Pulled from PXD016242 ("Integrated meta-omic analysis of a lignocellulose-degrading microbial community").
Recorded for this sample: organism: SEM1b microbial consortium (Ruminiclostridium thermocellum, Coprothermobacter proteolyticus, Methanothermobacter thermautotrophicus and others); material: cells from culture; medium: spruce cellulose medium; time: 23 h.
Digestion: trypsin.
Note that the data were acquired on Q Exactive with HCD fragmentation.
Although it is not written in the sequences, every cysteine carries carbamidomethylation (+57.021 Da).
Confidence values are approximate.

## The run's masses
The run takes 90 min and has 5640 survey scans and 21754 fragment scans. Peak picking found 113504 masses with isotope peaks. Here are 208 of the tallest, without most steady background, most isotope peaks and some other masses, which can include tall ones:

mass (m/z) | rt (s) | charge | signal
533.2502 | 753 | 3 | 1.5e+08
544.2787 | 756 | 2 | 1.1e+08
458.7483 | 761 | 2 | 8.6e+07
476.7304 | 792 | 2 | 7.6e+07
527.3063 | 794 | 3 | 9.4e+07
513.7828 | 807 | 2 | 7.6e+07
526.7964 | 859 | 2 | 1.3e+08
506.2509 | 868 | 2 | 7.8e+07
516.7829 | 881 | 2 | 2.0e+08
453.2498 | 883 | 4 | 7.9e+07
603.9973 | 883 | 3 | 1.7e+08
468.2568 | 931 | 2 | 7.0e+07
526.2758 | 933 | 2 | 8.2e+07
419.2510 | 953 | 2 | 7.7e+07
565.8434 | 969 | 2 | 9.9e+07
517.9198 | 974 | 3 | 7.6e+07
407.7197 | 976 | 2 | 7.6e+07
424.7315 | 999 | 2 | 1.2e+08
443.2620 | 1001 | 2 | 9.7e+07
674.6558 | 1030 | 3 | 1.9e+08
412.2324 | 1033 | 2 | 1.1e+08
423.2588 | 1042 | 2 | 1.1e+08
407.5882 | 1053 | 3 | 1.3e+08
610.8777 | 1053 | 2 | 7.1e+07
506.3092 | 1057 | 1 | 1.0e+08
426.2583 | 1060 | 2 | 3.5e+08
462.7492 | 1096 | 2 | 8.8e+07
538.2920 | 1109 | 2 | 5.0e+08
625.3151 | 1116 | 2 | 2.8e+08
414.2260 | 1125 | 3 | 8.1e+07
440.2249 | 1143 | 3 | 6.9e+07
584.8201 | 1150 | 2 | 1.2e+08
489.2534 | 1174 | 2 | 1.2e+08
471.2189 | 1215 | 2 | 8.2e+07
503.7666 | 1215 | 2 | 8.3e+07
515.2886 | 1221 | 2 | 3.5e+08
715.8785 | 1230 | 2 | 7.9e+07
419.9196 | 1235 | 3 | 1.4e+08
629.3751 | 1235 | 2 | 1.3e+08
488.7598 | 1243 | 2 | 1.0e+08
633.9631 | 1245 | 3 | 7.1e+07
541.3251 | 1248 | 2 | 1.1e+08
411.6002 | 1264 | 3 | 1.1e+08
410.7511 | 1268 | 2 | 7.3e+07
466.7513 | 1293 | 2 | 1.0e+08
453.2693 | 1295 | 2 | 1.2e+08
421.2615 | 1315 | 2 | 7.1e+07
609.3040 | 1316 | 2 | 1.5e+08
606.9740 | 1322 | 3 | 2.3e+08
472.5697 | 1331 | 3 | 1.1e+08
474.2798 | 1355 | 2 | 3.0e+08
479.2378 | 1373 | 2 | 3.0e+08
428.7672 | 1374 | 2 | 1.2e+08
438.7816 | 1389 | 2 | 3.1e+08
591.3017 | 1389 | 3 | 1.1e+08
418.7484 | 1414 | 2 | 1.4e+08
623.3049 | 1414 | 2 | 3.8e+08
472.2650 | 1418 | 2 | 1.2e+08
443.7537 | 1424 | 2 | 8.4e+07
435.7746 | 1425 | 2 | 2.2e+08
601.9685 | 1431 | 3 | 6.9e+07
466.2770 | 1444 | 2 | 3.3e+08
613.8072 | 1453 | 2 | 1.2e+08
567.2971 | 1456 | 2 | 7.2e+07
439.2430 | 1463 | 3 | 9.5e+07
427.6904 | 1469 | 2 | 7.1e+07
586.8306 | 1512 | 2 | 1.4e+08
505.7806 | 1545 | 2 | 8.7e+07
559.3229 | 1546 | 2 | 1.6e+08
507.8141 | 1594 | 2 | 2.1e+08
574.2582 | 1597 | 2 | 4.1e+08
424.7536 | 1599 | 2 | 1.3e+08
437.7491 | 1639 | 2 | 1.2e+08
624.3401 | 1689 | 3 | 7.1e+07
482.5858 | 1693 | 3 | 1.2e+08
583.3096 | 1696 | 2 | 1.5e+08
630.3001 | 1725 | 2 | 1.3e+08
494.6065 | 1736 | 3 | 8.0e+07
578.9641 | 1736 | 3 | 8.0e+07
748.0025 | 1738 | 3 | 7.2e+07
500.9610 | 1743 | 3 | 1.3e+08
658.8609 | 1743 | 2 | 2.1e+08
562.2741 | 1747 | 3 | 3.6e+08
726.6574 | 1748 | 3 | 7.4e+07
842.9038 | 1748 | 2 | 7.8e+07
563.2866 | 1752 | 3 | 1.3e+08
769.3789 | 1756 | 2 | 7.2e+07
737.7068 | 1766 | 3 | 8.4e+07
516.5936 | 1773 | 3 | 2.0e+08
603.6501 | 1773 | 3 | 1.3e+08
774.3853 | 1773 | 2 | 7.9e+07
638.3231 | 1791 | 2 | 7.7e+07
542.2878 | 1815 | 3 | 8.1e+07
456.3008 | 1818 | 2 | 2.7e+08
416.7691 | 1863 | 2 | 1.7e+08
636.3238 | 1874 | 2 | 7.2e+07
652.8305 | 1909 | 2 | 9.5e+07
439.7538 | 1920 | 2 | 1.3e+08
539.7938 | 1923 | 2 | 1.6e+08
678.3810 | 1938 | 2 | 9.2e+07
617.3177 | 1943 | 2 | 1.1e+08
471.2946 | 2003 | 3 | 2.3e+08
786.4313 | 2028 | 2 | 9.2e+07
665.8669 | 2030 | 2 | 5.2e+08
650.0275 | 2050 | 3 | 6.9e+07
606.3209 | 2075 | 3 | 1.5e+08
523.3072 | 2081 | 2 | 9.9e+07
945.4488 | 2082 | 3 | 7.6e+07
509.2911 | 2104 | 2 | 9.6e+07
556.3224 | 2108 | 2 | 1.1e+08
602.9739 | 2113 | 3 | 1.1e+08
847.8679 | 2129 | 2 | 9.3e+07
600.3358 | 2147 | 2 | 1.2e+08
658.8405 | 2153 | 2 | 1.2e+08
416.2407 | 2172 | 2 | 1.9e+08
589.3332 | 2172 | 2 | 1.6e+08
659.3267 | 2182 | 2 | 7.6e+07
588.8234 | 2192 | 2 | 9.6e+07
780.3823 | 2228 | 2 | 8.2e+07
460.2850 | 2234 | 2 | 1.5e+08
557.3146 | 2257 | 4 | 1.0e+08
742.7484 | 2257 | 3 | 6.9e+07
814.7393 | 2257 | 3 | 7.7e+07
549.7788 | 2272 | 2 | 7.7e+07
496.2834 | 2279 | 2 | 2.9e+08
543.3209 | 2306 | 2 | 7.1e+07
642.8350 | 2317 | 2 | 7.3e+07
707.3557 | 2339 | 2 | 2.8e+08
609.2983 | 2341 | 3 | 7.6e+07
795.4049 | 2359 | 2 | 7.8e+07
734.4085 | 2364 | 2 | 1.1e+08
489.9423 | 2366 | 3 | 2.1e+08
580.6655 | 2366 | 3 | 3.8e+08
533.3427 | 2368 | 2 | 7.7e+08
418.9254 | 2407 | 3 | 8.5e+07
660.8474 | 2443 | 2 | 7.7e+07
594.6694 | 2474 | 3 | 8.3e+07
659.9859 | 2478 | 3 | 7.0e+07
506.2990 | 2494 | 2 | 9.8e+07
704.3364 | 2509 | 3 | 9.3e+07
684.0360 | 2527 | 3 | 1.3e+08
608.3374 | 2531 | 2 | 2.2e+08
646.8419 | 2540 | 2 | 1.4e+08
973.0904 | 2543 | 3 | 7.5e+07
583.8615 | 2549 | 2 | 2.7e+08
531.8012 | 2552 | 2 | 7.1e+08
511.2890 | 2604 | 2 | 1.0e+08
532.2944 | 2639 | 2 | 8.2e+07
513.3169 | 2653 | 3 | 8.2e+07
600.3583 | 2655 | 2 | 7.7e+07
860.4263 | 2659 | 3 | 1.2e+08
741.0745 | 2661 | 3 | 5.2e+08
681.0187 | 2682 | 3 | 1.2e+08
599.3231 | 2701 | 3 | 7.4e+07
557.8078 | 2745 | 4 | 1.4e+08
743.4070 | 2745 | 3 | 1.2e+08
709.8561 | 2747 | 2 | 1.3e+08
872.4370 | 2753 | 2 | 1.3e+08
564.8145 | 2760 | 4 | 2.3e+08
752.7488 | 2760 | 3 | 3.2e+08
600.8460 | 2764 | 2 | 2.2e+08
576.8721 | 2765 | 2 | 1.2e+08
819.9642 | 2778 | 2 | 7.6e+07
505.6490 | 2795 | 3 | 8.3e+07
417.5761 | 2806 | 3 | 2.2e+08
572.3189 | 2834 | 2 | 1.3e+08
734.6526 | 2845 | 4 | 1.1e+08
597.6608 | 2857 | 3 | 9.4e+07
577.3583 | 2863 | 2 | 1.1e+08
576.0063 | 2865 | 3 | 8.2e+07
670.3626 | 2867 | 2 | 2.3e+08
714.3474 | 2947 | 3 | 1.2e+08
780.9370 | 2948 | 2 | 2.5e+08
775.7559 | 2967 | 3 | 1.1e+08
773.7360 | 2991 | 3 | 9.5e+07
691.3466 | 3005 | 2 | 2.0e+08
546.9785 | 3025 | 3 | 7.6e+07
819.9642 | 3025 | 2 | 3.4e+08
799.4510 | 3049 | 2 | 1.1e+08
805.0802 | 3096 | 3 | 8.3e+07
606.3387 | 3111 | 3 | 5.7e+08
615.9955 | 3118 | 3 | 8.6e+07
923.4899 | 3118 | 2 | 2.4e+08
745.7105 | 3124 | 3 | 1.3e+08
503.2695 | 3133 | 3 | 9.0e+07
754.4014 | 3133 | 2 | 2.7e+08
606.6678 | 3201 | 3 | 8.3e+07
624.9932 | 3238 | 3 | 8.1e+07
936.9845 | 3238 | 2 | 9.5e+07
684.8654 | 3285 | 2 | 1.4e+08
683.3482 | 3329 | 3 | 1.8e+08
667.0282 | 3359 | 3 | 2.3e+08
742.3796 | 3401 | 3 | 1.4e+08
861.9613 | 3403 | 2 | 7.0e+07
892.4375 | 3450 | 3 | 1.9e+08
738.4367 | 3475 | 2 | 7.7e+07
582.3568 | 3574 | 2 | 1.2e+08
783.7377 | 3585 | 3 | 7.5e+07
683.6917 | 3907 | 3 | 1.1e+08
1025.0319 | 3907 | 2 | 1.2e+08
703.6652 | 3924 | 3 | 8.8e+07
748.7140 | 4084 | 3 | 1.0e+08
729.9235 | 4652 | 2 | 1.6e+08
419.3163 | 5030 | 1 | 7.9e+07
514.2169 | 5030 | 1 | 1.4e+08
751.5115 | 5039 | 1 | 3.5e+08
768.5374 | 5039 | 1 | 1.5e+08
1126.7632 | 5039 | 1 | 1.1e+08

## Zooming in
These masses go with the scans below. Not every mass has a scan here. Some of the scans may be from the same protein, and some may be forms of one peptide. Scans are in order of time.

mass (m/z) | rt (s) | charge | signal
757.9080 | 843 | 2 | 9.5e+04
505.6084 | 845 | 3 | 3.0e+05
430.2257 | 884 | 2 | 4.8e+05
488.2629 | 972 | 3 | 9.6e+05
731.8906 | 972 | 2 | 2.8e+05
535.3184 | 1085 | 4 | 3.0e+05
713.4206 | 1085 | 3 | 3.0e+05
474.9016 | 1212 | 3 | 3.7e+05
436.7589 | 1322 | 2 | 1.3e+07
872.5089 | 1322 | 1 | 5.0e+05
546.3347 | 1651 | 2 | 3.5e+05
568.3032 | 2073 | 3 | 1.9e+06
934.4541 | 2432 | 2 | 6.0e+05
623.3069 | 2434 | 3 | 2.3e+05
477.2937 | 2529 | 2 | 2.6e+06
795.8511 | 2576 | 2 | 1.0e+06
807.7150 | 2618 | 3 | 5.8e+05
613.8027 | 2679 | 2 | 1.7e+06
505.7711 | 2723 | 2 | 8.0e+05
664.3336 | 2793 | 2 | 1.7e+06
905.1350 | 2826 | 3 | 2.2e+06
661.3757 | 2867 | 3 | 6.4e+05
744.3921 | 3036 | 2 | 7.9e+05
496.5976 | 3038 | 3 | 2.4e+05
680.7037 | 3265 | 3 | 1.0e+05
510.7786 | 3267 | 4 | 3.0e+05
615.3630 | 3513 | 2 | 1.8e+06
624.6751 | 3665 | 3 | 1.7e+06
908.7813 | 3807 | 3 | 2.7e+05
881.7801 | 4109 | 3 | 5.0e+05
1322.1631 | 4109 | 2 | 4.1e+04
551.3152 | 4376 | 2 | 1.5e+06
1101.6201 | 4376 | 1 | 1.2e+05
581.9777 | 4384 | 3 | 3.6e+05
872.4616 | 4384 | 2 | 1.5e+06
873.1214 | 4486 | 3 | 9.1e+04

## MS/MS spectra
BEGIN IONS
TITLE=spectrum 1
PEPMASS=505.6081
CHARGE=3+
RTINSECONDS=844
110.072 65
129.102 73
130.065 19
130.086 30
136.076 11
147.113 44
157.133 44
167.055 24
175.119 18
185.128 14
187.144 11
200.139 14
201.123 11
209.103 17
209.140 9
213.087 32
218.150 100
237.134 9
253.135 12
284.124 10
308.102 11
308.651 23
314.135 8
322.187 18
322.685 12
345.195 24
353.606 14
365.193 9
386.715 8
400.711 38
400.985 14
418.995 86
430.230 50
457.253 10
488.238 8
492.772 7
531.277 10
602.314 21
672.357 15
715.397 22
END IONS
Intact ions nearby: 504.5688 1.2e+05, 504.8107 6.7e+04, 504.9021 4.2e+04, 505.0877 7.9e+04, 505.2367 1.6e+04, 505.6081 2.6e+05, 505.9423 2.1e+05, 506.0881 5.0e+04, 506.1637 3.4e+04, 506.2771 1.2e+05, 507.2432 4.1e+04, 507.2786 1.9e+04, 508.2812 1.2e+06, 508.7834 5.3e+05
Peptide: LAHVNHQLATPDAK
Assignment confidence: confident
From: Type 2 DNA topoisomerase 6 subunit A (top6A, O27089, Methanothermobacter thermautotrophicus)
Peak labels:
y(1) 147.113
y(2) 218.150
y(4) 430.230
y(5) 531.277
y(6) 602.314
y(7) 715.397
b(2) 185.128
b(3) 322.187
b(6) 672.357
b(7)++ 400.711
b(8)++ 457.253
b(9)++ 492.772
y(1)-H2O 129.102
y(1)-NH3 130.086
y(2)-H2O 200.139
y(2)-NH3 201.123
a(2) 157.133
internal AH 209.103
internal HV-CO 209.140
internal PD 213.087
internal HV 237.134
internal PDA 284.124
internal TPD 314.135
internal HVNH 488.238
imm(H) 110.072

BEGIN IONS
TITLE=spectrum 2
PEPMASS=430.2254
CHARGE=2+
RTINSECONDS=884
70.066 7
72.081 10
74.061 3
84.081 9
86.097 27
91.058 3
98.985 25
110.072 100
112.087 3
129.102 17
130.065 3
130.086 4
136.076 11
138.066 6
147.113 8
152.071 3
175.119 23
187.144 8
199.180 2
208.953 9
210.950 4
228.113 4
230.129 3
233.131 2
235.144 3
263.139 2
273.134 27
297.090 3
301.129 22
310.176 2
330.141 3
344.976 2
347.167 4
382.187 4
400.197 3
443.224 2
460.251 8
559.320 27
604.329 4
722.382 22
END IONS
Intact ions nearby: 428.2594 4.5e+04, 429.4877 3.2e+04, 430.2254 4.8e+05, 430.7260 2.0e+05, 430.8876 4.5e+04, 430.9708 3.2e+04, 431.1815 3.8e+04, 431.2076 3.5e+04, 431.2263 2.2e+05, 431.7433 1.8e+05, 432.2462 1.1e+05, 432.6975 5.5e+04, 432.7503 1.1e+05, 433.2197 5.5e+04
Peptide: HYVLGDR
Assignment confidence: confident
From: Type 2 DNA topoisomerase 6 subunit A (top6A, O27089, Methanothermobacter thermautotrophicus)
Peak labels:
y(1) 175.119
y(3) 347.167
y(4) 460.251
y(5) 559.320
y(6) 722.382
b(2) 301.129
b(3) 400.197
y(3)-NH3 330.141
y(4)-NH3 443.224
b(3)-H2O 382.187
a(2) 273.134
internal YV-CO 235.144
internal YV 263.139
imm(V) 72.081
imm(L/I) 86.097
imm(H) 110.072
imm(R-NH3) 112.087
imm(Y) 136.076

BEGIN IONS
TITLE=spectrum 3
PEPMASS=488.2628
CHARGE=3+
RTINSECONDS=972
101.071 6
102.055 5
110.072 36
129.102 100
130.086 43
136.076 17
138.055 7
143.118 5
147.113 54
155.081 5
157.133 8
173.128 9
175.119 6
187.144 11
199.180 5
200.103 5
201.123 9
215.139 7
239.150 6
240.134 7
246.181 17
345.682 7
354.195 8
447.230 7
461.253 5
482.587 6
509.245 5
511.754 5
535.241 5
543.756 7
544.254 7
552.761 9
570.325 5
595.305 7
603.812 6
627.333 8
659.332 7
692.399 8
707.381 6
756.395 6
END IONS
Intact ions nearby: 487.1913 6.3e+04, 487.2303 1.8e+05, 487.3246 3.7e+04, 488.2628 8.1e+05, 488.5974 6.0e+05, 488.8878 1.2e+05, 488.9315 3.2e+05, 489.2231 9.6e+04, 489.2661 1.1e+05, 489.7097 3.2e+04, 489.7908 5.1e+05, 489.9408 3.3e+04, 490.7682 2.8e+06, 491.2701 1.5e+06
Peptide: KQALEHYM[+15.9949]SIVK
Assignment confidence: confident
From: Pyruvate carboxyltransferase (Cthe_3157, A3DK73, Acetivibrio thermocellus)
Peak labels:
y(1) 147.113
y(2) 246.181
y(6) 756.395
y(7)++ 447.230
y(8)++ 511.754
y(10)++ 603.812
b(5) 570.325
b(6) 707.381
b(6)++ 354.195
b(8)++ 509.245
b(9)++ 552.761
y(1)-H2O 129.102
y(1)-NH3 130.086
y(4)-NH3++ 215.139
y(6)-CH4SO 692.399
y(10)-NH3++ 595.305
y(11)-NH3++ 659.332
b(2)-H2O 239.150
b(2)-NH3 240.134
b(6)-NH3++ 345.682
b(9)-H2O++ 543.756
parent-NH3+++ 482.587
internal SI-CO 173.128
internal QA 200.103
internal SI 201.123
imm(Q) 101.071
imm(E) 102.055
imm(H) 110.072
imm(Y) 136.076
b(9)-H2O++ 13C 544.254

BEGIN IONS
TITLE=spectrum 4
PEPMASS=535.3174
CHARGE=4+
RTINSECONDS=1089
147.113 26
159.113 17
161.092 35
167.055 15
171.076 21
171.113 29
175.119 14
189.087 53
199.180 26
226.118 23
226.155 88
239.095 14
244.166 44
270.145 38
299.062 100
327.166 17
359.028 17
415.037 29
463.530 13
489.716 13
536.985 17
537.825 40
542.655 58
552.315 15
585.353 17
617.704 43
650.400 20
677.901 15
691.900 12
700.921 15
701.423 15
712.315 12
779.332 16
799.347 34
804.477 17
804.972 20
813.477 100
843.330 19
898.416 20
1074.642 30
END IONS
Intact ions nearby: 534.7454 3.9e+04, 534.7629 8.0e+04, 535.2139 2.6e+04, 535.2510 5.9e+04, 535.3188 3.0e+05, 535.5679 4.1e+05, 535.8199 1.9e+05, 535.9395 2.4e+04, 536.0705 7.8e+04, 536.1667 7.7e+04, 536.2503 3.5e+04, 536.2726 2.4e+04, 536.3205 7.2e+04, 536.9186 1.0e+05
Peptide: TSVPKPQTPKPGPIRPNVPK
Assignment confidence: fairly confident
From: Forkhead-associated protein (Cthe_1334, A3DF37, Acetivibrio thermocellus)
Peak labels:
y(1) 147.113
y(2) 244.166
y(10) 1074.642
y(10)++ 537.825
y(12)++ 650.400
y(13)++ 700.921
y(15)++ 813.477
y(15)+++ 542.655
y(16)+++ 585.353
y(17)+++ 617.704
y(17)++++ 463.530
b(2) 189.087
y(2)-H2O 226.155
y(15)-H2O++ 804.477
y(15)-NH3++ 804.972
b(2)-H2O 171.076
b(3)-H2O 270.145
a(2) 161.092
internal PQ 226.118
internal PQT 327.166
internal PKPQT 552.315
y(13)++ 13C 701.423

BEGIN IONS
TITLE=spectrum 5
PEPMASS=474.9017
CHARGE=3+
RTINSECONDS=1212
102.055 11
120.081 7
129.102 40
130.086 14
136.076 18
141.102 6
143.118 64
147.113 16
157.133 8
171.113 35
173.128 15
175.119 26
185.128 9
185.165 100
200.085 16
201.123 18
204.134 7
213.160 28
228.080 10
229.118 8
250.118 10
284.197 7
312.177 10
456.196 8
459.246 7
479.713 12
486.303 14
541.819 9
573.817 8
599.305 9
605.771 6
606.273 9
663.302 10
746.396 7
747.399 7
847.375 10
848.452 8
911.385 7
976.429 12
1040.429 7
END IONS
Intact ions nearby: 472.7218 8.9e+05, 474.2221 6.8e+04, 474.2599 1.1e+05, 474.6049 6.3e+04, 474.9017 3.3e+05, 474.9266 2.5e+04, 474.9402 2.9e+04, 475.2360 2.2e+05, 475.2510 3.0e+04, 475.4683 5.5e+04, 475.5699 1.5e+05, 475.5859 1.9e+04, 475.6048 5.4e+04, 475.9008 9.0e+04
Peptide: VIAVETM[+15.9949]GM[+15.9949]FHR
Assignment confidence: confident
From: Type 2 DNA topoisomerase 6 subunit A (top6A, O27089, Methanothermobacter thermautotrophicus)
Peak labels:
y(1) 175.119
y(2) 312.177
y(3) 459.246
y(5) 663.302
y(7) 911.385
y(7)++ 456.196
y(8) 1040.429
y(10)++ 605.771
b(2) 213.160
b(3) 284.197
y(5)-CH4SO 599.305
y(8)-CH4SO 976.429
a(2) 185.165
imm(E) 102.055
imm(F) 120.081
y(10)++ 13C 606.273

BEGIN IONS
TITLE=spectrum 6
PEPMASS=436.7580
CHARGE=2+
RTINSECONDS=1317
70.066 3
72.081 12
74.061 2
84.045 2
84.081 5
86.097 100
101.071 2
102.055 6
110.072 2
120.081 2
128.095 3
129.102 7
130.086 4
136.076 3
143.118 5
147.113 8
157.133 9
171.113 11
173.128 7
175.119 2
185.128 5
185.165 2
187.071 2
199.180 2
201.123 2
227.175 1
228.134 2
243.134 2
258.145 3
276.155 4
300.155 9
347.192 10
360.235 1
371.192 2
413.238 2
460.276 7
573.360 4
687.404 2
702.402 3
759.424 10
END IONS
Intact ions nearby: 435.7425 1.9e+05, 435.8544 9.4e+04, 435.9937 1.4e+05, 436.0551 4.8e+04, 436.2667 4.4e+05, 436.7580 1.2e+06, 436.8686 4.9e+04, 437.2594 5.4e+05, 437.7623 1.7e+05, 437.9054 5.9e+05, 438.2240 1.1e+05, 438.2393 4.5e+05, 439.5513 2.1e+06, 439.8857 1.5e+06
Peptide: LGEIIAEK
Assignment confidence: confident
From: Uncharacterized protein, UPF0261 family (SAMN05660923_02908, A0A1H3EEV4, Tepidimicrobium xylanilyticum)
Peak labels:
y(1) 147.113
y(2) 276.155
y(3) 347.192
y(4) 460.276
y(5) 573.360
y(6) 702.402
y(7) 759.424
b(2) 171.113
b(3) 300.155
b(4) 413.238
y(1)-H2O 129.102
y(1)-NH3 130.086
y(2)-H2O 258.145
a(2) 143.118
internal IA-CO 157.133
internal IA 185.128
internal GE 187.071
internal II-CO 199.180
internal II 227.175
internal EI 243.134
imm(E-H2O) 84.045
imm(K-NH3) 84.081
imm(L/I) 86.097
imm(E) 102.055

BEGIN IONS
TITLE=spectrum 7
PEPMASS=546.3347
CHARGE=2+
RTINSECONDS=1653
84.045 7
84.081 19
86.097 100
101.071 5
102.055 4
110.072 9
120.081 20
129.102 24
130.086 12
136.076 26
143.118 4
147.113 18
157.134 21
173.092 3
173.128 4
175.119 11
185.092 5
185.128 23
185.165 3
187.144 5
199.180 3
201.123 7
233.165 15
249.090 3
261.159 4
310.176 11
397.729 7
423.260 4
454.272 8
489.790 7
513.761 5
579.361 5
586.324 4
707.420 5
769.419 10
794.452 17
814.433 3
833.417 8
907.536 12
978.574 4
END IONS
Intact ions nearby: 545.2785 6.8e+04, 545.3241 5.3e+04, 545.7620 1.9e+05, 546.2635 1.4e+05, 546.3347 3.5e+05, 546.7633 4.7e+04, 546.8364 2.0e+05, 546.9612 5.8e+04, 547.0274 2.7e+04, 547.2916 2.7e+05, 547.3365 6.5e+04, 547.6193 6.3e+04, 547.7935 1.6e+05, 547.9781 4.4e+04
Peptide: LALSQYLKR
Assignment confidence: confident
From: Forkhead-associated protein (Cthe_1334, A3DF37, Acetivibrio thermocellus)
Peak labels:
y(1) 175.119
y(4) 579.361
y(5) 707.420
y(6) 794.452
y(6)++ 397.729
y(7) 907.536
y(7)++ 454.272
y(8) 978.574
y(8)++ 489.790
b(2) 185.128
a(2) 157.134
internal LS-CO 173.128
internal LS 201.123
imm(Q-NH3) 84.045
imm(K-NH3) 84.081
imm(L/I) 86.097
imm(Q) 101.071
imm(Y) 136.076

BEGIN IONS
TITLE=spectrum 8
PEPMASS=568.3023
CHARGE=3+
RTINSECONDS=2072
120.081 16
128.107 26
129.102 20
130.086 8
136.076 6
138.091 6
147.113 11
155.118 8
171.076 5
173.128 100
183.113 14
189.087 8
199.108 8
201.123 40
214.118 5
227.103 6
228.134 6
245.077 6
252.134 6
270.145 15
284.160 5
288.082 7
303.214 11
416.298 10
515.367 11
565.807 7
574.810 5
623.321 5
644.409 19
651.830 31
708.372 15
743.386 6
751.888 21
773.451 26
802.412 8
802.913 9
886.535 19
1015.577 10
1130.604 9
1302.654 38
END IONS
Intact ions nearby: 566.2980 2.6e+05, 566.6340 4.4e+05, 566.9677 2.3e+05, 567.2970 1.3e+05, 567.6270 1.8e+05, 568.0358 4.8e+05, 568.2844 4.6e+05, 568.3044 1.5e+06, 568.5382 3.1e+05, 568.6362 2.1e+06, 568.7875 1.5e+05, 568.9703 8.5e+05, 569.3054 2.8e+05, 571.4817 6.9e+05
Peptide: VTSIGDDELEEVIRK
Assignment confidence: confident
From: Pyruvate carboxyltransferase (Cthe_3157, A3DK73, Acetivibrio thermocellus)
Peak labels:
y(1) 147.113
y(2) 303.214
y(3) 416.298
y(4) 515.367
y(5) 644.409
y(6) 773.451
y(7) 886.535
y(8) 1015.577
y(9) 1130.604
y(9)++ 565.807
y(10)++ 623.321
y(11) 1302.654
y(11)++ 651.830
y(12)++ 708.372
y(13)++ 751.888
y(14)++ 802.412
b(2) 201.123
y(1)-H2O 129.102
y(1)-NH3 130.086
b(2)-H2O 183.113
b(3)-H2O 270.145
a(2) 173.128
internal TS-H2O 171.076
internal TS 189.087
internal DE 245.077
internal GDD 288.082
y(14)++ 13C 802.913

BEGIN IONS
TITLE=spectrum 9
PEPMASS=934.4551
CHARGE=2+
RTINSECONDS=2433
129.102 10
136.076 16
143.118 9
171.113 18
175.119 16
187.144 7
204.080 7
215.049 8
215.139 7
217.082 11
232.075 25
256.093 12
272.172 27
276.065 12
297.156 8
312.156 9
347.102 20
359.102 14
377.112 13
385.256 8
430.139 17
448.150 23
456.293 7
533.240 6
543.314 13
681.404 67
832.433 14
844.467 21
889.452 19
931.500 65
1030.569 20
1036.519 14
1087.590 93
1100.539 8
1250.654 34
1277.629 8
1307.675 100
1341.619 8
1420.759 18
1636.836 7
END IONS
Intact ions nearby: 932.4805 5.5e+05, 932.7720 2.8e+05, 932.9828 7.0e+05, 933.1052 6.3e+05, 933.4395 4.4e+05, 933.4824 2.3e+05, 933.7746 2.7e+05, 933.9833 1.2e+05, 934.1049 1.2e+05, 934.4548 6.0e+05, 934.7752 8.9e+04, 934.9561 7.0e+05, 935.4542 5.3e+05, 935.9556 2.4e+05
Peptide: ACDTLGYGVSYPGAALPR
Assignment confidence: confident
From: Pyruvate carboxyltransferase (Cthe_3157, A3DK73, Acetivibrio thermocellus)
Peak labels:
y(1) 175.119
y(2) 272.172
y(3) 385.256
y(4) 456.293
y(7) 681.404
y(8) 844.467
y(9) 931.500
y(10) 1030.569
y(11) 1087.590
y(12) 1250.654
y(13) 1307.675
y(14) 1420.759
y(16) 1636.836
b(2) 232.075
b(3) 347.102
b(4) 448.150
b(4)-H2O 430.139
a(2) 204.080
internal LG-CO 143.118
internal LG 171.113
internal TL-CO 187.144
internal TL 215.139
internal DT 217.082
internal CD 276.065
internal PGAA 297.156
internal CDT-H2O 359.102
internal CDT 377.112
imm(Y) 136.076

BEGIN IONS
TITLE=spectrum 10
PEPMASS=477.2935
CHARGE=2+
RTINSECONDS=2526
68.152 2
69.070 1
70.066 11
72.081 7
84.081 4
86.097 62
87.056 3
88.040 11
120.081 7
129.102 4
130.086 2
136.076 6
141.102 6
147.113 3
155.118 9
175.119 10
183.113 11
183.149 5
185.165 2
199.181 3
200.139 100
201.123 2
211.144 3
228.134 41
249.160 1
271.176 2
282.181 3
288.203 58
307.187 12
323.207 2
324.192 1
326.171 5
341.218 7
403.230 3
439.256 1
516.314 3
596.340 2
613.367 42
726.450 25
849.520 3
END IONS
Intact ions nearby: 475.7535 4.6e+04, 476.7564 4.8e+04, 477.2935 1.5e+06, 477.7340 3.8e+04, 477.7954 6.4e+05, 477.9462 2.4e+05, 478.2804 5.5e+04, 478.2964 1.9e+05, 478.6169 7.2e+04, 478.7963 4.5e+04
Peptide: NILPLDIR
Assignment confidence: confident
From: Forkhead-associated protein (Cthe_1334, A3DF37, Acetivibrio thermocellus)
Peak labels:
y(1) 175.119
y(2) 288.203
y(3) 403.230
y(4) 516.314
y(5) 613.367
y(5)++ 307.187
y(6) 726.450
b(2) 228.134
b(3) 341.218
y(2)-NH3 271.176
y(5)-NH3 596.340
b(3)-H2O 323.207
b(3)-NH3 324.192
a(1) 87.056
a(2) 200.139
internal LP-CO 183.149
internal LP 211.144
internal PLD 326.171
internal LPLD 439.256
imm(P) 70.066
imm(L/I) 86.097
imm(D) 88.040

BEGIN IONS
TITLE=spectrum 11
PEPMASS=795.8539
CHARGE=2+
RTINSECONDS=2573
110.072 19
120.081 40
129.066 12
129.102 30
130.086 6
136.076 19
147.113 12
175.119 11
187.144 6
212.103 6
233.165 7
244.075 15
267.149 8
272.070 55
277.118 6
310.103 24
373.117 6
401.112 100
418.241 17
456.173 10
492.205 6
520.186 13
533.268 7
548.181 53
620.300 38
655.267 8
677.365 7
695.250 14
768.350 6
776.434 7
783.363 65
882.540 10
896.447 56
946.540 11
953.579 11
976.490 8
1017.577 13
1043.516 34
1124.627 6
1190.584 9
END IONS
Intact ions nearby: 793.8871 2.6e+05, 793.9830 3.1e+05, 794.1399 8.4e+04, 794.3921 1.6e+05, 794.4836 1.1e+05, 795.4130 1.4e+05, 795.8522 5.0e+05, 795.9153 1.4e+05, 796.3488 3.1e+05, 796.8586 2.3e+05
Peptide: [-17.0265]-QCEFFLYSDRDK
Assignment confidence: confident
From: Pyruvate carboxyltransferase (Cthe_3157, A3DK73, Acetivibrio thermocellus)
Peak labels:
y(1) 147.113
y(3) 418.241
y(4) 533.268
y(5) 620.300
y(6) 783.363
y(7) 896.447
y(8) 1043.516
y(9) 1190.584
b(2) 272.070
b(3) 401.112
b(4) 548.181
b(5) 695.250
y(1)-H2O 129.102
y(1)-NH3 130.086
a(2) 244.075
a(3) 373.117
a(4) 520.186
internal EF 277.118
imm(F) 120.081
imm(Y) 136.076

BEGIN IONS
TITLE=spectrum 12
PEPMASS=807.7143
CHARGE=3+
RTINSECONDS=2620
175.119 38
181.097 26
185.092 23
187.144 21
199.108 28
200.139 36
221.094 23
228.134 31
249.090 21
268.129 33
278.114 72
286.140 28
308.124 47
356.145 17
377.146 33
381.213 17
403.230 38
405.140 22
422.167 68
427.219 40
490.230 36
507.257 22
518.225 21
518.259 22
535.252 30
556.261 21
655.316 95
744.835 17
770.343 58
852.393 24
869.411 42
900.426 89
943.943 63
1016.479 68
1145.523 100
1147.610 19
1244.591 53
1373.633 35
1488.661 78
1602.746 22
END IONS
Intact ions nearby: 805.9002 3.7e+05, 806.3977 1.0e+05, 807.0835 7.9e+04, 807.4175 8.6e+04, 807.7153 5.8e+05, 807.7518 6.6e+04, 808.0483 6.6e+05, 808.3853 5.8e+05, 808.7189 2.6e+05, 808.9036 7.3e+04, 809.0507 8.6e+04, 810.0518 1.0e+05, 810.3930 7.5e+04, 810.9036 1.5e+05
Peptide: SGYNISPTIDEVEFVDHDVER
Assignment confidence: confident
From: Type 2 DNA topoisomerase 6 subunit A (top6A, O27089, Methanothermobacter thermautotrophicus)
Peak labels:
y(1) 175.119
y(3) 403.230
y(4) 518.259
y(5) 655.316
y(6) 770.343
y(7) 869.411
y(8) 1016.479
y(9) 1145.523
y(10) 1244.591
y(11) 1373.633
y(12) 1488.661
y(12)++ 744.835
y(15)++ 900.426
y(16)++ 943.943
b(3) 308.124
b(4) 422.167
b(5) 535.252
y(7)-NH3 852.393
b(4)-NH3 405.140
b(5)-NH3 518.225
a(5) 507.257
internal PT-H2O 181.097
internal SP 185.092
internal PT 199.108
internal NI-CO 200.139
internal GY 221.094
internal NI 228.134
internal SPT-H2O 268.129
internal YN 278.114
internal SPT 286.140
internal PTID 427.219
internal PTIDE 556.261

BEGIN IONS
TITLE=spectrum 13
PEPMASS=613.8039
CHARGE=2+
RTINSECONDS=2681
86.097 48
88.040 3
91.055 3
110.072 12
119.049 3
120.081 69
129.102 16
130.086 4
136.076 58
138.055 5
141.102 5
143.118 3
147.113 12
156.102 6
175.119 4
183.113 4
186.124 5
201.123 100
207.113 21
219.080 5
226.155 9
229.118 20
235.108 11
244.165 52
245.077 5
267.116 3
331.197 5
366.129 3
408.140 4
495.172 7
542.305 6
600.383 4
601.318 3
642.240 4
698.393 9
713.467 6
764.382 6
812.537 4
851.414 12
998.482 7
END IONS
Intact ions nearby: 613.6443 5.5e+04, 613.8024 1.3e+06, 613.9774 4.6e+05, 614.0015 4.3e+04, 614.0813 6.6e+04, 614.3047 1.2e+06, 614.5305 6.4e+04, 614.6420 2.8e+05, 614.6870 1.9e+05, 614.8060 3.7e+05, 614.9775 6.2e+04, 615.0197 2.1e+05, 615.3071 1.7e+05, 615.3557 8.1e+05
Peptide: DIFSYDEIPK
Assignment confidence: confident
From: Pyruvate carboxyltransferase (Cthe_3157, A3DK73, Acetivibrio thermocellus)
Peak labels:
y(1) 147.113
y(2) 244.165
y(5) 601.318
y(6) 764.382
y(7) 851.414
y(8) 998.482
b(2) 229.118
y(1)-H2O 129.102
y(1)-NH3 130.086
y(2)-H2O 226.155
a(1) 88.040
a(2) 201.123
internal FS-CO 207.113
internal FS 235.108
internal DE 245.077
internal SYD 366.129
internal YDE 408.140
internal SYDE 495.172
imm(L/I) 86.097
imm(F) 120.081
imm(Y) 136.076

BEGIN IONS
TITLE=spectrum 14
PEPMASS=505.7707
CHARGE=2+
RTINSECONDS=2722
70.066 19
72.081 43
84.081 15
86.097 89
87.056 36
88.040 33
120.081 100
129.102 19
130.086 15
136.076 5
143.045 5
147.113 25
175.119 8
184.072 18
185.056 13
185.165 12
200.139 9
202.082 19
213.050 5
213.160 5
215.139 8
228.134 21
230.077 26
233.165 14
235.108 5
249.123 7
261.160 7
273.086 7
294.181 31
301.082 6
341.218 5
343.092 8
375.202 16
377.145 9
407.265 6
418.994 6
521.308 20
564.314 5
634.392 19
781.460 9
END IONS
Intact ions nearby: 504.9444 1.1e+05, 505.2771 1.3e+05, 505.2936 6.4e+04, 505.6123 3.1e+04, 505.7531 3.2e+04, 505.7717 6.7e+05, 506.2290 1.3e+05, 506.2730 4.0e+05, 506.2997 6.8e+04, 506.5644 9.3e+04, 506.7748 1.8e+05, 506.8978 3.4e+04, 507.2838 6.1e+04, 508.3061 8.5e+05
Peptide: NDFINIFK
Assignment confidence: confident
From: Forkhead-associated protein (Cthe_1334, A3DF37, Acetivibrio thermocellus)
Peak labels:
y(1) 147.113
y(2) 294.181
y(3) 407.265
y(4) 521.308
y(4)++ 261.160
y(5) 634.392
y(6) 781.460
b(2) 230.077
b(3) 377.145
y(1)-H2O 129.102
y(1)-NH3 130.086
b(2)-NH3 213.050
a(1) 87.056
a(2) 202.082
internal IN-CO 200.139
internal IN 228.134
internal INI 341.218
internal FIN 375.202
imm(K-NH3) 84.081
imm(L/I) 86.097
imm(D) 88.040
imm(F) 120.081

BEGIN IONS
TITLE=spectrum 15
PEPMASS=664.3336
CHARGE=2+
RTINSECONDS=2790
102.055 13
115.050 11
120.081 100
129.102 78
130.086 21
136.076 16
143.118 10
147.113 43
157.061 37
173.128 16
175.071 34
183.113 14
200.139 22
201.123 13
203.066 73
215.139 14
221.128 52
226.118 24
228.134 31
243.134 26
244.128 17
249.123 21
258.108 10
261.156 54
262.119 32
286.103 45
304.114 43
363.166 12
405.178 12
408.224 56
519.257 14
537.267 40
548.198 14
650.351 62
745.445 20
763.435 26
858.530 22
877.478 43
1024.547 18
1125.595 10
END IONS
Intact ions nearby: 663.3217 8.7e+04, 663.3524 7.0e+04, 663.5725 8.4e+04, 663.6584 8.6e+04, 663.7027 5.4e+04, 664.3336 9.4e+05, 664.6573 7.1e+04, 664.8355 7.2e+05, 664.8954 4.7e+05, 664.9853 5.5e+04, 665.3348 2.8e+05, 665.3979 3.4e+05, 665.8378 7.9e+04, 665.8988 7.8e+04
Peptide: SDTFNILEFNK
Assignment confidence: confident
From: Forkhead-associated protein (Cthe_1334, A3DF37, Acetivibrio thermocellus)
Peak labels:
y(1) 147.113
y(2) 261.156
y(3) 408.224
y(4) 537.267
y(5) 650.351
y(6) 763.435
y(7) 877.478
y(8) 1024.547
y(9) 1125.595
b(2) 203.066
b(3) 304.114
y(1)-H2O 129.102
y(1)-NH3 130.086
y(2)-NH3 244.128
y(4)-H2O 519.257
b(3)-H2O 286.103
b(5)-NH3 548.198
a(2) 175.071
internal NI-CO 200.139
internal LE-CO 215.139
internal TF-CO 221.128
internal NI 228.134
internal LE 243.134
internal TF 249.123
internal FN 262.119
internal TFN 363.166
imm(E) 102.055
imm(F) 120.081

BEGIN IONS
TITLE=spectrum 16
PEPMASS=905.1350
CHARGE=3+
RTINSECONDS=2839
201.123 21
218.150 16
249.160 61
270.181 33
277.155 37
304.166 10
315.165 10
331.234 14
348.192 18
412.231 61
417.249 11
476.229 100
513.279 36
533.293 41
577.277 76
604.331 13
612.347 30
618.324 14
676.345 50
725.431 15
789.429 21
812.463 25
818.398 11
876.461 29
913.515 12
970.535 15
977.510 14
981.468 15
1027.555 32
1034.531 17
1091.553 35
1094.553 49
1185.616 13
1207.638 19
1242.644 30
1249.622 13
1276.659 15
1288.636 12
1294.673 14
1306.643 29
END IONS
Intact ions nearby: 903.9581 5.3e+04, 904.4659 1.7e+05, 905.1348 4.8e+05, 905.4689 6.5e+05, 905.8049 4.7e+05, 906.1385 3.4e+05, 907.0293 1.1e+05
Peptide: LYAEGKFDGIISLGGTGGTSLVTPGM[+15.9949]R
Assignment confidence: confident
From: Uncharacterized protein, UPF0261 family (SAMN05660923_02908, A0A1H3EEV4, Tepidimicrobium xylanilyticum)
Peak labels:
y(4) 476.229
y(5) 577.277
y(6) 676.345
y(7) 789.429
y(8) 876.461
y(9) 977.510
y(10) 1034.531
y(11) 1091.553
y(13) 1249.622
y(14) 1306.643
b(2) 277.155
b(3) 348.192
b(9) 981.468
b(10) 1094.553
b(11) 1207.638
b(12) 1294.673
y(4)-CH4SO 412.231
y(5)-CH4SO 513.279
y(6)-CH4SO 612.347
y(7)-CH4SO 725.431
y(8)-CH4SO 812.463
y(9)-CH4SO 913.515
y(10)-CH4SO 970.535
y(11)-CH4SO 1027.555
y(13)-CH4SO 1185.616
y(14)-CH4SO 1242.644
y(14)-H2O 1288.636
b(12)-H2O 1276.659
a(2) 249.160
internal IS 201.123
internal EGK 315.165

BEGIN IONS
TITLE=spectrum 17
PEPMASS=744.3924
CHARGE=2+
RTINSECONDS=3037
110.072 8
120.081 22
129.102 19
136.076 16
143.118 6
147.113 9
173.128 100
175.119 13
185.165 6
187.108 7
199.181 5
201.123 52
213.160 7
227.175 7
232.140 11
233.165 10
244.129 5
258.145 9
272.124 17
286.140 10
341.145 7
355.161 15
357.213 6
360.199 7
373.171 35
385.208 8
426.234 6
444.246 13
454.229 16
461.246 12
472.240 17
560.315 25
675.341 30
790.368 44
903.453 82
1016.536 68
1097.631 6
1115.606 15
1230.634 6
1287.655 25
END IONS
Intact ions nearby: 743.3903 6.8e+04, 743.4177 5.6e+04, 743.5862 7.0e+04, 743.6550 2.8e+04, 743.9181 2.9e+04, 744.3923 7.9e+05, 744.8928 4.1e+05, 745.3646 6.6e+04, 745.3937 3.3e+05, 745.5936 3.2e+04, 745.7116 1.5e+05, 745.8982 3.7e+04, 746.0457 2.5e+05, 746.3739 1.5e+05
Peptide: SLGDVILDDVTQGR
Assignment confidence: confident
From: Type 2 DNA topoisomerase 6 subunit A (top6A, O27089, Methanothermobacter thermautotrophicus)
Peak labels:
y(1) 175.119
y(2) 232.140
y(3) 360.199
y(4) 461.246
y(5) 560.315
y(6) 675.341
y(7) 790.368
y(8) 903.453
y(9) 1016.536
y(10) 1115.606
y(11) 1230.634
y(12) 1287.655
b(2) 201.123
b(3) 258.145
b(4) 373.171
b(5) 472.240
b(4)-H2O 355.161
b(5)-H2O 454.229
a(2) 173.128
a(5) 444.246
internal VI-CO 185.165
internal IL-CO 199.181
internal VI 213.160
internal IL 227.175
internal GDV 272.124
internal LGD 286.140
internal LGDV 385.208

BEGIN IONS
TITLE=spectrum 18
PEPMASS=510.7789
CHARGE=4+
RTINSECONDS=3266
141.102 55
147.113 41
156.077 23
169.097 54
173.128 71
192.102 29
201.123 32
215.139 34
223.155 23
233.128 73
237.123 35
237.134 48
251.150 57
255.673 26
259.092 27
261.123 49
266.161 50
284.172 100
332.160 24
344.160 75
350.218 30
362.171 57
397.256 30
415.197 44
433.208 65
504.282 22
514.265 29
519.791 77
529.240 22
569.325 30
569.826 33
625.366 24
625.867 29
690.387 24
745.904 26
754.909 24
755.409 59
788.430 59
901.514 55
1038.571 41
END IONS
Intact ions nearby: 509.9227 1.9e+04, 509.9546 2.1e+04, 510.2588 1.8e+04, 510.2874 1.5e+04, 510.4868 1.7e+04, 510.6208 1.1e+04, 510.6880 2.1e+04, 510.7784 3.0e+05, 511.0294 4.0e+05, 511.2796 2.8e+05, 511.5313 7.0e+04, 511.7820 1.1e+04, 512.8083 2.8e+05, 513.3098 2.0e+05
Peptide: APYTVEQ[+0.9840]IVHLYDLLHK
Assignment confidence: fairly confident
From: Pyruvate carboxyltransferase (Cthe_3157, A3DK73, Acetivibrio thermocellus)
Peak labels:
y(1) 147.113
y(2) 284.172
y(3) 397.256
y(4)++ 255.673
y(5) 625.366
y(6) 788.430
y(7) 901.514
y(8) 1038.571
y(8)++ 519.791
y(9)++ 569.325
y(10)++ 625.867
y(11)++ 690.387
y(12)++ 754.909
b(2) 169.097
b(3) 332.160
b(4) 433.208
y(2)-H2O 266.161
y(12)-H2O++ 745.904
b(4)-H2O 415.197
b(5)-H2O 514.265
a(2) 141.102
internal TV-CO 173.128
internal TV 201.123
internal HL-CO 223.155
internal PY-CO 233.128
internal VH 237.134
internal HL 251.150
internal EQ[+0.9840] 259.092
internal PY 261.123
internal PYT-H2O 344.160
internal IVH 350.218
internal PYT 362.171
internal HLYD 529.240
y(9)++ 13C 569.826

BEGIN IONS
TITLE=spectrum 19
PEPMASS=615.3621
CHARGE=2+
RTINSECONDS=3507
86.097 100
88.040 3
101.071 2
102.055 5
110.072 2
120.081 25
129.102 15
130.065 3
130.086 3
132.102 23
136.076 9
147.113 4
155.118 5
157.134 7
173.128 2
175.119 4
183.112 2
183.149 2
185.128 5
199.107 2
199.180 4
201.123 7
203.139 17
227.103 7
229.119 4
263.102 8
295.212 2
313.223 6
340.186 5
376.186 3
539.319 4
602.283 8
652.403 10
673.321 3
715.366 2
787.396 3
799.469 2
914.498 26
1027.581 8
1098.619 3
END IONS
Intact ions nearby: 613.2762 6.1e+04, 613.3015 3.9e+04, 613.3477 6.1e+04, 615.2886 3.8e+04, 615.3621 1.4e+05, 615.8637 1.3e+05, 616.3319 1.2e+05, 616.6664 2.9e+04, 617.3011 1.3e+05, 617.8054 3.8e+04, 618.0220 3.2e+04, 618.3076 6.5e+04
Peptide: KLAPEIFDLAL
Assignment confidence: confident
From: Pyruvate carboxyltransferase (Cthe_3157, A3DK73, Acetivibrio thermocellus)
Peak labels:
y(1) 132.102
y(2) 203.139
b(3) 313.223
b(5) 539.319
b(6) 652.403
b(7) 799.469
b(8) 914.498
b(9) 1027.581
b(10) 1098.619
y(2)-H2O 185.128
b(3)-H2O 295.212
internal PE-CO 199.107
internal DL-CO 201.123
internal PE 227.103
internal DL 229.119
internal FD 263.102
internal PEI 340.186
internal IFD 376.186
internal PEIFD 602.283
internal PEIFDL 715.366
imm(L/I) 86.097
imm(D) 88.040
imm(E) 102.055
imm(F) 120.081

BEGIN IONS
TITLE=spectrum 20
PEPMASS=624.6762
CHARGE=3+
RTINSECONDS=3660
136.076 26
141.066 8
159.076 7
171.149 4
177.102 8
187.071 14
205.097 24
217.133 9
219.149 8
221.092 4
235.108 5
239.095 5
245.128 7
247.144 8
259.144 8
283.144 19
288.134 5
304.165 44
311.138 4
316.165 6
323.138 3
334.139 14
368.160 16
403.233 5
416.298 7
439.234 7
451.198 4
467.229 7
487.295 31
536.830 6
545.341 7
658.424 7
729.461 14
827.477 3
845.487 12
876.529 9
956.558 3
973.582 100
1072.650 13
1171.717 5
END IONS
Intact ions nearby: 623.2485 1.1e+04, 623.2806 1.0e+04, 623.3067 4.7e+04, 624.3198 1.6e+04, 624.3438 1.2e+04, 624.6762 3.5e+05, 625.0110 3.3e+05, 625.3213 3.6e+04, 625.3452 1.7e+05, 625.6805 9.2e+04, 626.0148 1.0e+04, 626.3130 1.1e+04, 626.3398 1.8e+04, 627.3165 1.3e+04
Peptide: ADFYGFVVPFAIELRK
Assignment confidence: confident
From: Pyruvate carboxyltransferase (Cthe_3157, A3DK73, Acetivibrio thermocellus)
Peak labels:
y(3) 416.298
y(4) 545.341
y(5) 658.424
y(6) 729.461
y(7) 876.529
y(8) 973.582
y(8)++ 487.295
y(9) 1072.650
y(9)++ 536.830
y(10) 1171.717
b(2) 187.071
b(3) 334.139
y(8)-NH3 956.558
a(2) 159.076
internal GF-CO 177.102
internal GF 205.097
internal PF-CO 217.133
internal FV-CO 219.149
internal YG 221.092
internal PF 245.128
internal FV 247.144
internal FY-CO 283.144
internal GFV 304.165
internal FY 311.138
internal PFA 316.165
internal FYG 368.160
internal GFVV 403.233
internal YGFV 467.229
imm(Y) 136.076

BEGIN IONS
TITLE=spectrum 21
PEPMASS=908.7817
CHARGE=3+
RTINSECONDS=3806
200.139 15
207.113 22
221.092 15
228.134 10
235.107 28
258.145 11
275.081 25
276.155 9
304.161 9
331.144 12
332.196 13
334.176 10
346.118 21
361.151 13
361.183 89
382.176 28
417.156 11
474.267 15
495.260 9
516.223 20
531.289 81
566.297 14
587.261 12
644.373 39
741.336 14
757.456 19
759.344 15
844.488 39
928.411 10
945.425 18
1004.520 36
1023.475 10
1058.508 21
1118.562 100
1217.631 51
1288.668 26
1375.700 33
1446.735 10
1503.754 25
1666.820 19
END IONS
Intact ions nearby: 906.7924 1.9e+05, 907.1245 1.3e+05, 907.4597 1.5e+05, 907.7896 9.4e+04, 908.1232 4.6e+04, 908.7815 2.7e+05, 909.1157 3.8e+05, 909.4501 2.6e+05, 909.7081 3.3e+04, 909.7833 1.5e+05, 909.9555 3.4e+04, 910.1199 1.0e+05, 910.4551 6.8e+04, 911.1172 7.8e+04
Peptide: AVCNAATAWLYGASAVNCSLLGIGER
Assignment confidence: confident
From: Pyruvate carboxyltransferase (Cthe_3157, A3DK73, Acetivibrio thermocellus)
Peak labels:
y(2) 304.161
y(3) 361.183
y(4) 474.267
y(5) 531.289
y(6) 644.373
y(7) 757.456
y(8) 844.488
y(9) 1004.520
y(10) 1118.562
y(11) 1217.631
y(12) 1288.668
y(13) 1375.700
y(14) 1446.735
y(15) 1503.754
y(16) 1666.820
b(3) 331.144
b(5) 516.223
b(6) 587.261
b(8) 759.344
b(9) 945.425
b(10) 1058.508
b(8)-H2O 741.336
internal YG 221.092
internal GIG 228.134
internal SAV 258.145
internal CN 275.081
internal LYG 334.176
internal CNA 346.118
internal CSL 361.151
internal CNAA 417.156

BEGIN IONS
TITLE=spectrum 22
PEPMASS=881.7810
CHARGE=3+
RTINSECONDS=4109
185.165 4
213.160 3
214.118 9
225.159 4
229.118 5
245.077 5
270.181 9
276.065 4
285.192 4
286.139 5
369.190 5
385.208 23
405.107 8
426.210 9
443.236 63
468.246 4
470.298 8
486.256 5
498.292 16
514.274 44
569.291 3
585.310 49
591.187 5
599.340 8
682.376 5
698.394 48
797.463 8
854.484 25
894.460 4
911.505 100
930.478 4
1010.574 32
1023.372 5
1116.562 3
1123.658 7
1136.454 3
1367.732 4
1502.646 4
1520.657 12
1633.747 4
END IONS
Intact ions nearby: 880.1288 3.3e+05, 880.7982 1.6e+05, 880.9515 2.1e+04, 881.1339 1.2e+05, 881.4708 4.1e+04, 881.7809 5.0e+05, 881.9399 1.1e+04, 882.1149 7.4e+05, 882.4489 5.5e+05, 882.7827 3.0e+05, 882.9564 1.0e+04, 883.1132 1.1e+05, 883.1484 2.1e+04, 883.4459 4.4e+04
Peptide: GVLDLTTTEWCDELVGGVLAAGPNR
Assignment confidence: confident
From: Uncharacterized protein, UPF0261 family (SAMN05660923_02908, A0A1H3EEV4, Tepidimicrobium xylanilyticum)
Peak labels:
y(4) 443.236
y(5) 514.274
y(6) 585.310
y(7) 698.394
y(8) 797.463
y(9) 854.484
y(10) 911.505
y(11) 1010.574
y(12) 1123.658
y(14) 1367.732
b(3) 270.181
b(4) 385.208
b(5) 498.292
b(6) 599.340
b(9) 930.478
b(10) 1116.562
b(13) 1520.657
b(14) 1633.747
y(3)-NH3 369.190
y(4)-NH3 426.210
b(7)-H2O 682.376
b(13)-H2O 1502.646
a(5) 470.298
internal VL-CO 185.165
internal VL 213.160
internal VGG 214.118
internal LD 229.118
internal DE 245.077
internal CD 276.065
internal CDE 405.107
internal EWCD 591.187

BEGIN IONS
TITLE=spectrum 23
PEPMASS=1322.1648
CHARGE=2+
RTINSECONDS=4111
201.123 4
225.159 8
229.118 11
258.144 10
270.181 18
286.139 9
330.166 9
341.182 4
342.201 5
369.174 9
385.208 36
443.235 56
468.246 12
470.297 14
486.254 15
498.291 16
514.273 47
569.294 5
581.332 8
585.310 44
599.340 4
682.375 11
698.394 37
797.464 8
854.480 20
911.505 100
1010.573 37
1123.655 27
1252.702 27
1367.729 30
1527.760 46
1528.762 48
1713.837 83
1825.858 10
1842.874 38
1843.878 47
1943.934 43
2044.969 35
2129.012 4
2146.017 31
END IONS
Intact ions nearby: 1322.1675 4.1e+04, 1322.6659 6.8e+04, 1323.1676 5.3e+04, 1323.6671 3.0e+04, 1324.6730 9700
The same neutral mass as scan 22, in a different charge state and at about the same time. Recurring here: that scan's y(6), y(7), y(8), y(9), y(10), y(11), y(12) and y(14).
Peptide: GVLDLTTTEWCDELVGGVLAAGPNR
Assignment confidence: confident
From: Uncharacterized protein, UPF0261 family (SAMN05660923_02908, A0A1H3EEV4, Tepidimicrobium xylanilyticum)
Peak labels:
y(4) 443.235
y(5) 514.273
y(6) 585.310
y(7) 698.394
y(8) 797.464
y(9) 854.480
y(10) 911.505
y(11) 1010.573
y(12) 1123.655
y(13) 1252.702
y(14) 1367.729
y(15) 1527.760
y(16) 1713.837
y(17) 1842.874
y(18) 1943.934
y(19) 2044.969
y(20) 2146.017
b(3) 270.181
b(4) 385.208
b(5) 498.291
b(6) 599.340
y(17)-NH3 1825.858
y(20)-NH3 2129.012
b(6)-H2O 581.332
b(7)-H2O 682.375
a(5) 470.297
internal LD-CO 201.123
internal LD 229.118
internal DLT 330.166
internal LDL 342.201
y(15) 13C 1528.762
y(17) 13C 1843.878

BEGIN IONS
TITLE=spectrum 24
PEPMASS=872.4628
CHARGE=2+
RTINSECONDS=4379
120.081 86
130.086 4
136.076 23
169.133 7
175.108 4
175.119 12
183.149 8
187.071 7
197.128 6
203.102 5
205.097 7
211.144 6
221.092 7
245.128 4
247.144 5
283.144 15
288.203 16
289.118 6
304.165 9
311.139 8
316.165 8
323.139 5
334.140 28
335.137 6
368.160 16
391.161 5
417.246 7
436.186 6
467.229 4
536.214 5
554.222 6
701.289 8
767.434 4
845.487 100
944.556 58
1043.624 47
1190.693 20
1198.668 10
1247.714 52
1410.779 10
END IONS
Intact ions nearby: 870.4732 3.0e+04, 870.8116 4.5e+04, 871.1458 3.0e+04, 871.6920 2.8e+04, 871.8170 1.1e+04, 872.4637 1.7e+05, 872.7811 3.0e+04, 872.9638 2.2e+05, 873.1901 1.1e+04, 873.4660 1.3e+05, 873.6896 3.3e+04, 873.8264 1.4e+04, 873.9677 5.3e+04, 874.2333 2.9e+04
Relative to scan 20, this peptide measures about 128.10 Da lighter. Shared peaks include scan 20's b(2) and b(3). Moved by the same mass: that scan's y(3) to 288.203 (y(2) here), y(4) to 417.246 (y(3) here), y(8) to 845.487 (y(7) here), y(9) to 944.556 (y(8) here), y(10) to 1043.624 (y(9) here).
Peptide: ADFYGFVVPFAIELR
Assignment confidence: confident
From: Pyruvate carboxyltransferase (Cthe_3157, A3DK73, Acetivibrio thermocellus)
Peak labels:
y(1) 175.119
y(2) 288.203
y(3) 417.246
y(7) 845.487
y(8) 944.556
y(9) 1043.624
y(10) 1190.693
y(11) 1247.714
y(12) 1410.779
b(2) 187.071
b(3) 334.140
b(5) 554.222
b(6) 701.289
b(5)-H2O 536.214
internal VP-CO 169.133
internal VP 197.128
internal GF 205.097
internal YG 221.092
internal PF 245.128
internal FV 247.144
internal FY-CO 283.144
internal GFV 304.165
internal FY 311.139
internal PFA 316.165
internal FYG 368.160
internal YGFV 467.229
imm(F) 120.081
imm(Y) 136.076

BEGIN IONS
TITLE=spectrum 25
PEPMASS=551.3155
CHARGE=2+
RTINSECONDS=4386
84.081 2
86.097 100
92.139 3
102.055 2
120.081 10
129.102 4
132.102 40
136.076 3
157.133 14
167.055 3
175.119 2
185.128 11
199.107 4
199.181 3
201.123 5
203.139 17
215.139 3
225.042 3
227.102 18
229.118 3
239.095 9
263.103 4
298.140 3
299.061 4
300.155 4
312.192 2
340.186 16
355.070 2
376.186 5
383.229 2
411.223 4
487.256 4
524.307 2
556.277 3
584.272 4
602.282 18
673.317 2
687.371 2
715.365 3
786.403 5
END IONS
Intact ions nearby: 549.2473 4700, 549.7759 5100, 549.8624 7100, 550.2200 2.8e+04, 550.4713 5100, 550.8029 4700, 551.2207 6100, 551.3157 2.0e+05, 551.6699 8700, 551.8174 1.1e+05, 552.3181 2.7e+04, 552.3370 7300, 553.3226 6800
Against scan 19, this peptide measures about 128.09 Da lighter. Recurring here: that scan's y(1) and y(2). Shifted by that mass: that scan's b(3) to 185.128 (b(2) here), b(5) to 411.223 (b(4) here), b(6) to 524.307 (b(5) here), b(8) to 786.403 (b(7) here).
Peptide: LAPEIFDLAL
Assignment confidence: confident
From: Pyruvate carboxyltransferase (Cthe_3157, A3DK73, Acetivibrio thermocellus)
Peak labels:
y(1) 132.102
y(2) 203.139
b(2) 185.128
b(4) 411.223
b(5) 524.307
b(7) 786.403
a(2) 157.133
a(4) 383.229
internal PE-CO 199.107
internal DL-CO 201.123
internal PE 227.102
internal DL 229.118
internal FD 263.103
internal APE 298.140
internal DLA 300.155
internal PEI 340.186
internal IFD 376.186
internal PEIF 487.256
internal PEIFD 602.282
internal PEIFDL 715.365
imm(L/I) 86.097
imm(E) 102.055
imm(F) 120.081

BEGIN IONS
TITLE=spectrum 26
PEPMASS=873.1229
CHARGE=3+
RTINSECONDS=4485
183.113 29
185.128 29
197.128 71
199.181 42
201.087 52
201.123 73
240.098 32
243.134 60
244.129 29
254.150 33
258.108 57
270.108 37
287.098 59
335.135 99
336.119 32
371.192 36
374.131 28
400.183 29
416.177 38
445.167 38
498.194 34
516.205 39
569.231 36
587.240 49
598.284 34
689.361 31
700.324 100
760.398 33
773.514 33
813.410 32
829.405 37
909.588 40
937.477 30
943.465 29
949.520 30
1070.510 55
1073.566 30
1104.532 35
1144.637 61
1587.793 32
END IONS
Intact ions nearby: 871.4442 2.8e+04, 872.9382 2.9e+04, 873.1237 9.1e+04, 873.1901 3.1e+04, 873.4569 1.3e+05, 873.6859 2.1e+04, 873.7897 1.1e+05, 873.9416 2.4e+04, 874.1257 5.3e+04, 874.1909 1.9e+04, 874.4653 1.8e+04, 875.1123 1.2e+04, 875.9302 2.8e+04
Peptide: no reliable match

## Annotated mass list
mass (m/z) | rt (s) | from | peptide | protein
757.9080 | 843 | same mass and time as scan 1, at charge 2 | LAHVNHQLATPDAK | top6A
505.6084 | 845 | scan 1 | LAHVNHQLATPDAK | top6A
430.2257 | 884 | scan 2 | HYVLGDR | top6A
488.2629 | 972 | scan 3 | KQALEHYM[+15.9949]SIVK | Pyruvate carboxyltransferase (A3DK73)
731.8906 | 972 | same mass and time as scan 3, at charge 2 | KQALEHYM[+15.9949]SIVK | Pyruvate carboxyltransferase (A3DK73)
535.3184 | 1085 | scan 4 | TSVPKPQTPKPGPIRPNVPK | Forkhead-associated protein (A3DF37)
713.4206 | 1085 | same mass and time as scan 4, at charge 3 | TSVPKPQTPKPGPIRPNVPK | Forkhead-associated protein (A3DF37)
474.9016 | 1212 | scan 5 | VIAVETM[+15.9949]GM[+15.9949]FHR | top6A
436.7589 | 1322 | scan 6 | LGEIIAEK | Uncharacterized protein, UPF0261 family (A0A1H3EEV4)
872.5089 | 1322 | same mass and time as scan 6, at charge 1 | LGEIIAEK | Uncharacterized protein, UPF0261 family (A0A1H3EEV4)
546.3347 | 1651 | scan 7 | LALSQYLKR | Forkhead-associated protein (A3DF37)
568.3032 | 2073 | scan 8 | VTSIGDDELEEVIRK | Pyruvate carboxyltransferase (A3DK73)
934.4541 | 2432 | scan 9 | ACDTLGYGVSYPGAALPR | Pyruvate carboxyltransferase (A3DK73)
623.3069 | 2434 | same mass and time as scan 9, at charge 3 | ACDTLGYGVSYPGAALPR | Pyruvate carboxyltransferase (A3DK73)
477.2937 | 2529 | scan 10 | NILPLDIR | Forkhead-associated protein (A3DF37)
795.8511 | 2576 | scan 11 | [-17.0265]-QCEFFLYSDRDK | Pyruvate carboxyltransferase (A3DK73)
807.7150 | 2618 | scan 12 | SGYNISPTIDEVEFVDHDVER | top6A
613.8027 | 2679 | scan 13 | DIFSYDEIPK | Pyruvate carboxyltransferase (A3DK73)
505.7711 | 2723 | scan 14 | NDFINIFK | Forkhead-associated protein (A3DF37)
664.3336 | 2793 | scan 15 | SDTFNILEFNK | Forkhead-associated protein (A3DF37)
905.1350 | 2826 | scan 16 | LYAEGKFDGIISLGGTGGTSLVTPGM[+15.9949]R | Uncharacterized protein, UPF0261 family (A0A1H3EEV4)
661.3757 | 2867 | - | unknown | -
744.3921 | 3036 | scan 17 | SLGDVILDDVTQGR | top6A
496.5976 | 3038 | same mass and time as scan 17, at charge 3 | SLGDVILDDVTQGR | top6A
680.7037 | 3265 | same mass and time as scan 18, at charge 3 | APYTVEQ[+0.9840]IVHLYDLLHK | Pyruvate carboxyltransferase (A3DK73)
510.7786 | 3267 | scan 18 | APYTVEQ[+0.9840]IVHLYDLLHK | Pyruvate carboxyltransferase (A3DK73)
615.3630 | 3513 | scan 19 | KLAPEIFDLAL | Pyruvate carboxyltransferase (A3DK73)
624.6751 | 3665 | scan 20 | ADFYGFVVPFAIELRK | Pyruvate carboxyltransferase (A3DK73)
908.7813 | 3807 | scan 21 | AVCNAATAWLYGASAVNCSLLGIGER | Pyruvate carboxyltransferase (A3DK73)
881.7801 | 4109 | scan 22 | GVLDLTTTEWCDELVGGVLAAGPNR | Uncharacterized protein, UPF0261 family (A0A1H3EEV4)
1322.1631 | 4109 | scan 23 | GVLDLTTTEWCDELVGGVLAAGPNR | Uncharacterized protein, UPF0261 family (A0A1H3EEV4)
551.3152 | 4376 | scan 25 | LAPEIFDLAL | Pyruvate carboxyltransferase (A3DK73)
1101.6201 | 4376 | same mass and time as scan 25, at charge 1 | LAPEIFDLAL | Pyruvate carboxyltransferase (A3DK73)
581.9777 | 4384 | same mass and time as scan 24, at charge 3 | ADFYGFVVPFAIELR | Pyruvate carboxyltransferase (A3DK73)
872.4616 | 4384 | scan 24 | ADFYGFVVPFAIELR | Pyruvate carboxyltransferase (A3DK73)
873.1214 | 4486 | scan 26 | unknown | -

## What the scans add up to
- Scans 1, 2, 5, 12 and 17: 5 peptides of Type 2 DNA topoisomerase 6 subunit A (top6A, O27089, Methanothermobacter thermautotrophicus). These scans cover residues 13-26, 48-54, 161-193 and 257-270 of its 353 residues.
- Scans 3, 8, 9, 11, 13, 18, 19, 20, 21, 24 and 25: 11 peptides of Pyruvate carboxyltransferase (Cthe_3157, A3DK73, Acetivibrio thermocellus). These scans cover residues 31-40, 71-87, 97-108, 166-177, 196-211, 224-241, 272-297 and 435-459 of its 459 residues.
- Scans 4, 7, 10, 14 and 15: 5 peptides of Forkhead-associated protein (Cthe_1334, A3DF37, Acetivibrio thermocellus). These scans cover residues 47-54, 70-78, 84-91, 175-185 and 234-253 of its 520 residues.
- Scans 6, 16, 22 and 23: 3 peptides of Uncharacterized protein, UPF0261 family (SAMN05660923_02908, A0A1H3EEV4, Tepidimicrobium xylanilyticum). These scans cover residues 87-113, 237-261 and 319-326 of its 406 residues.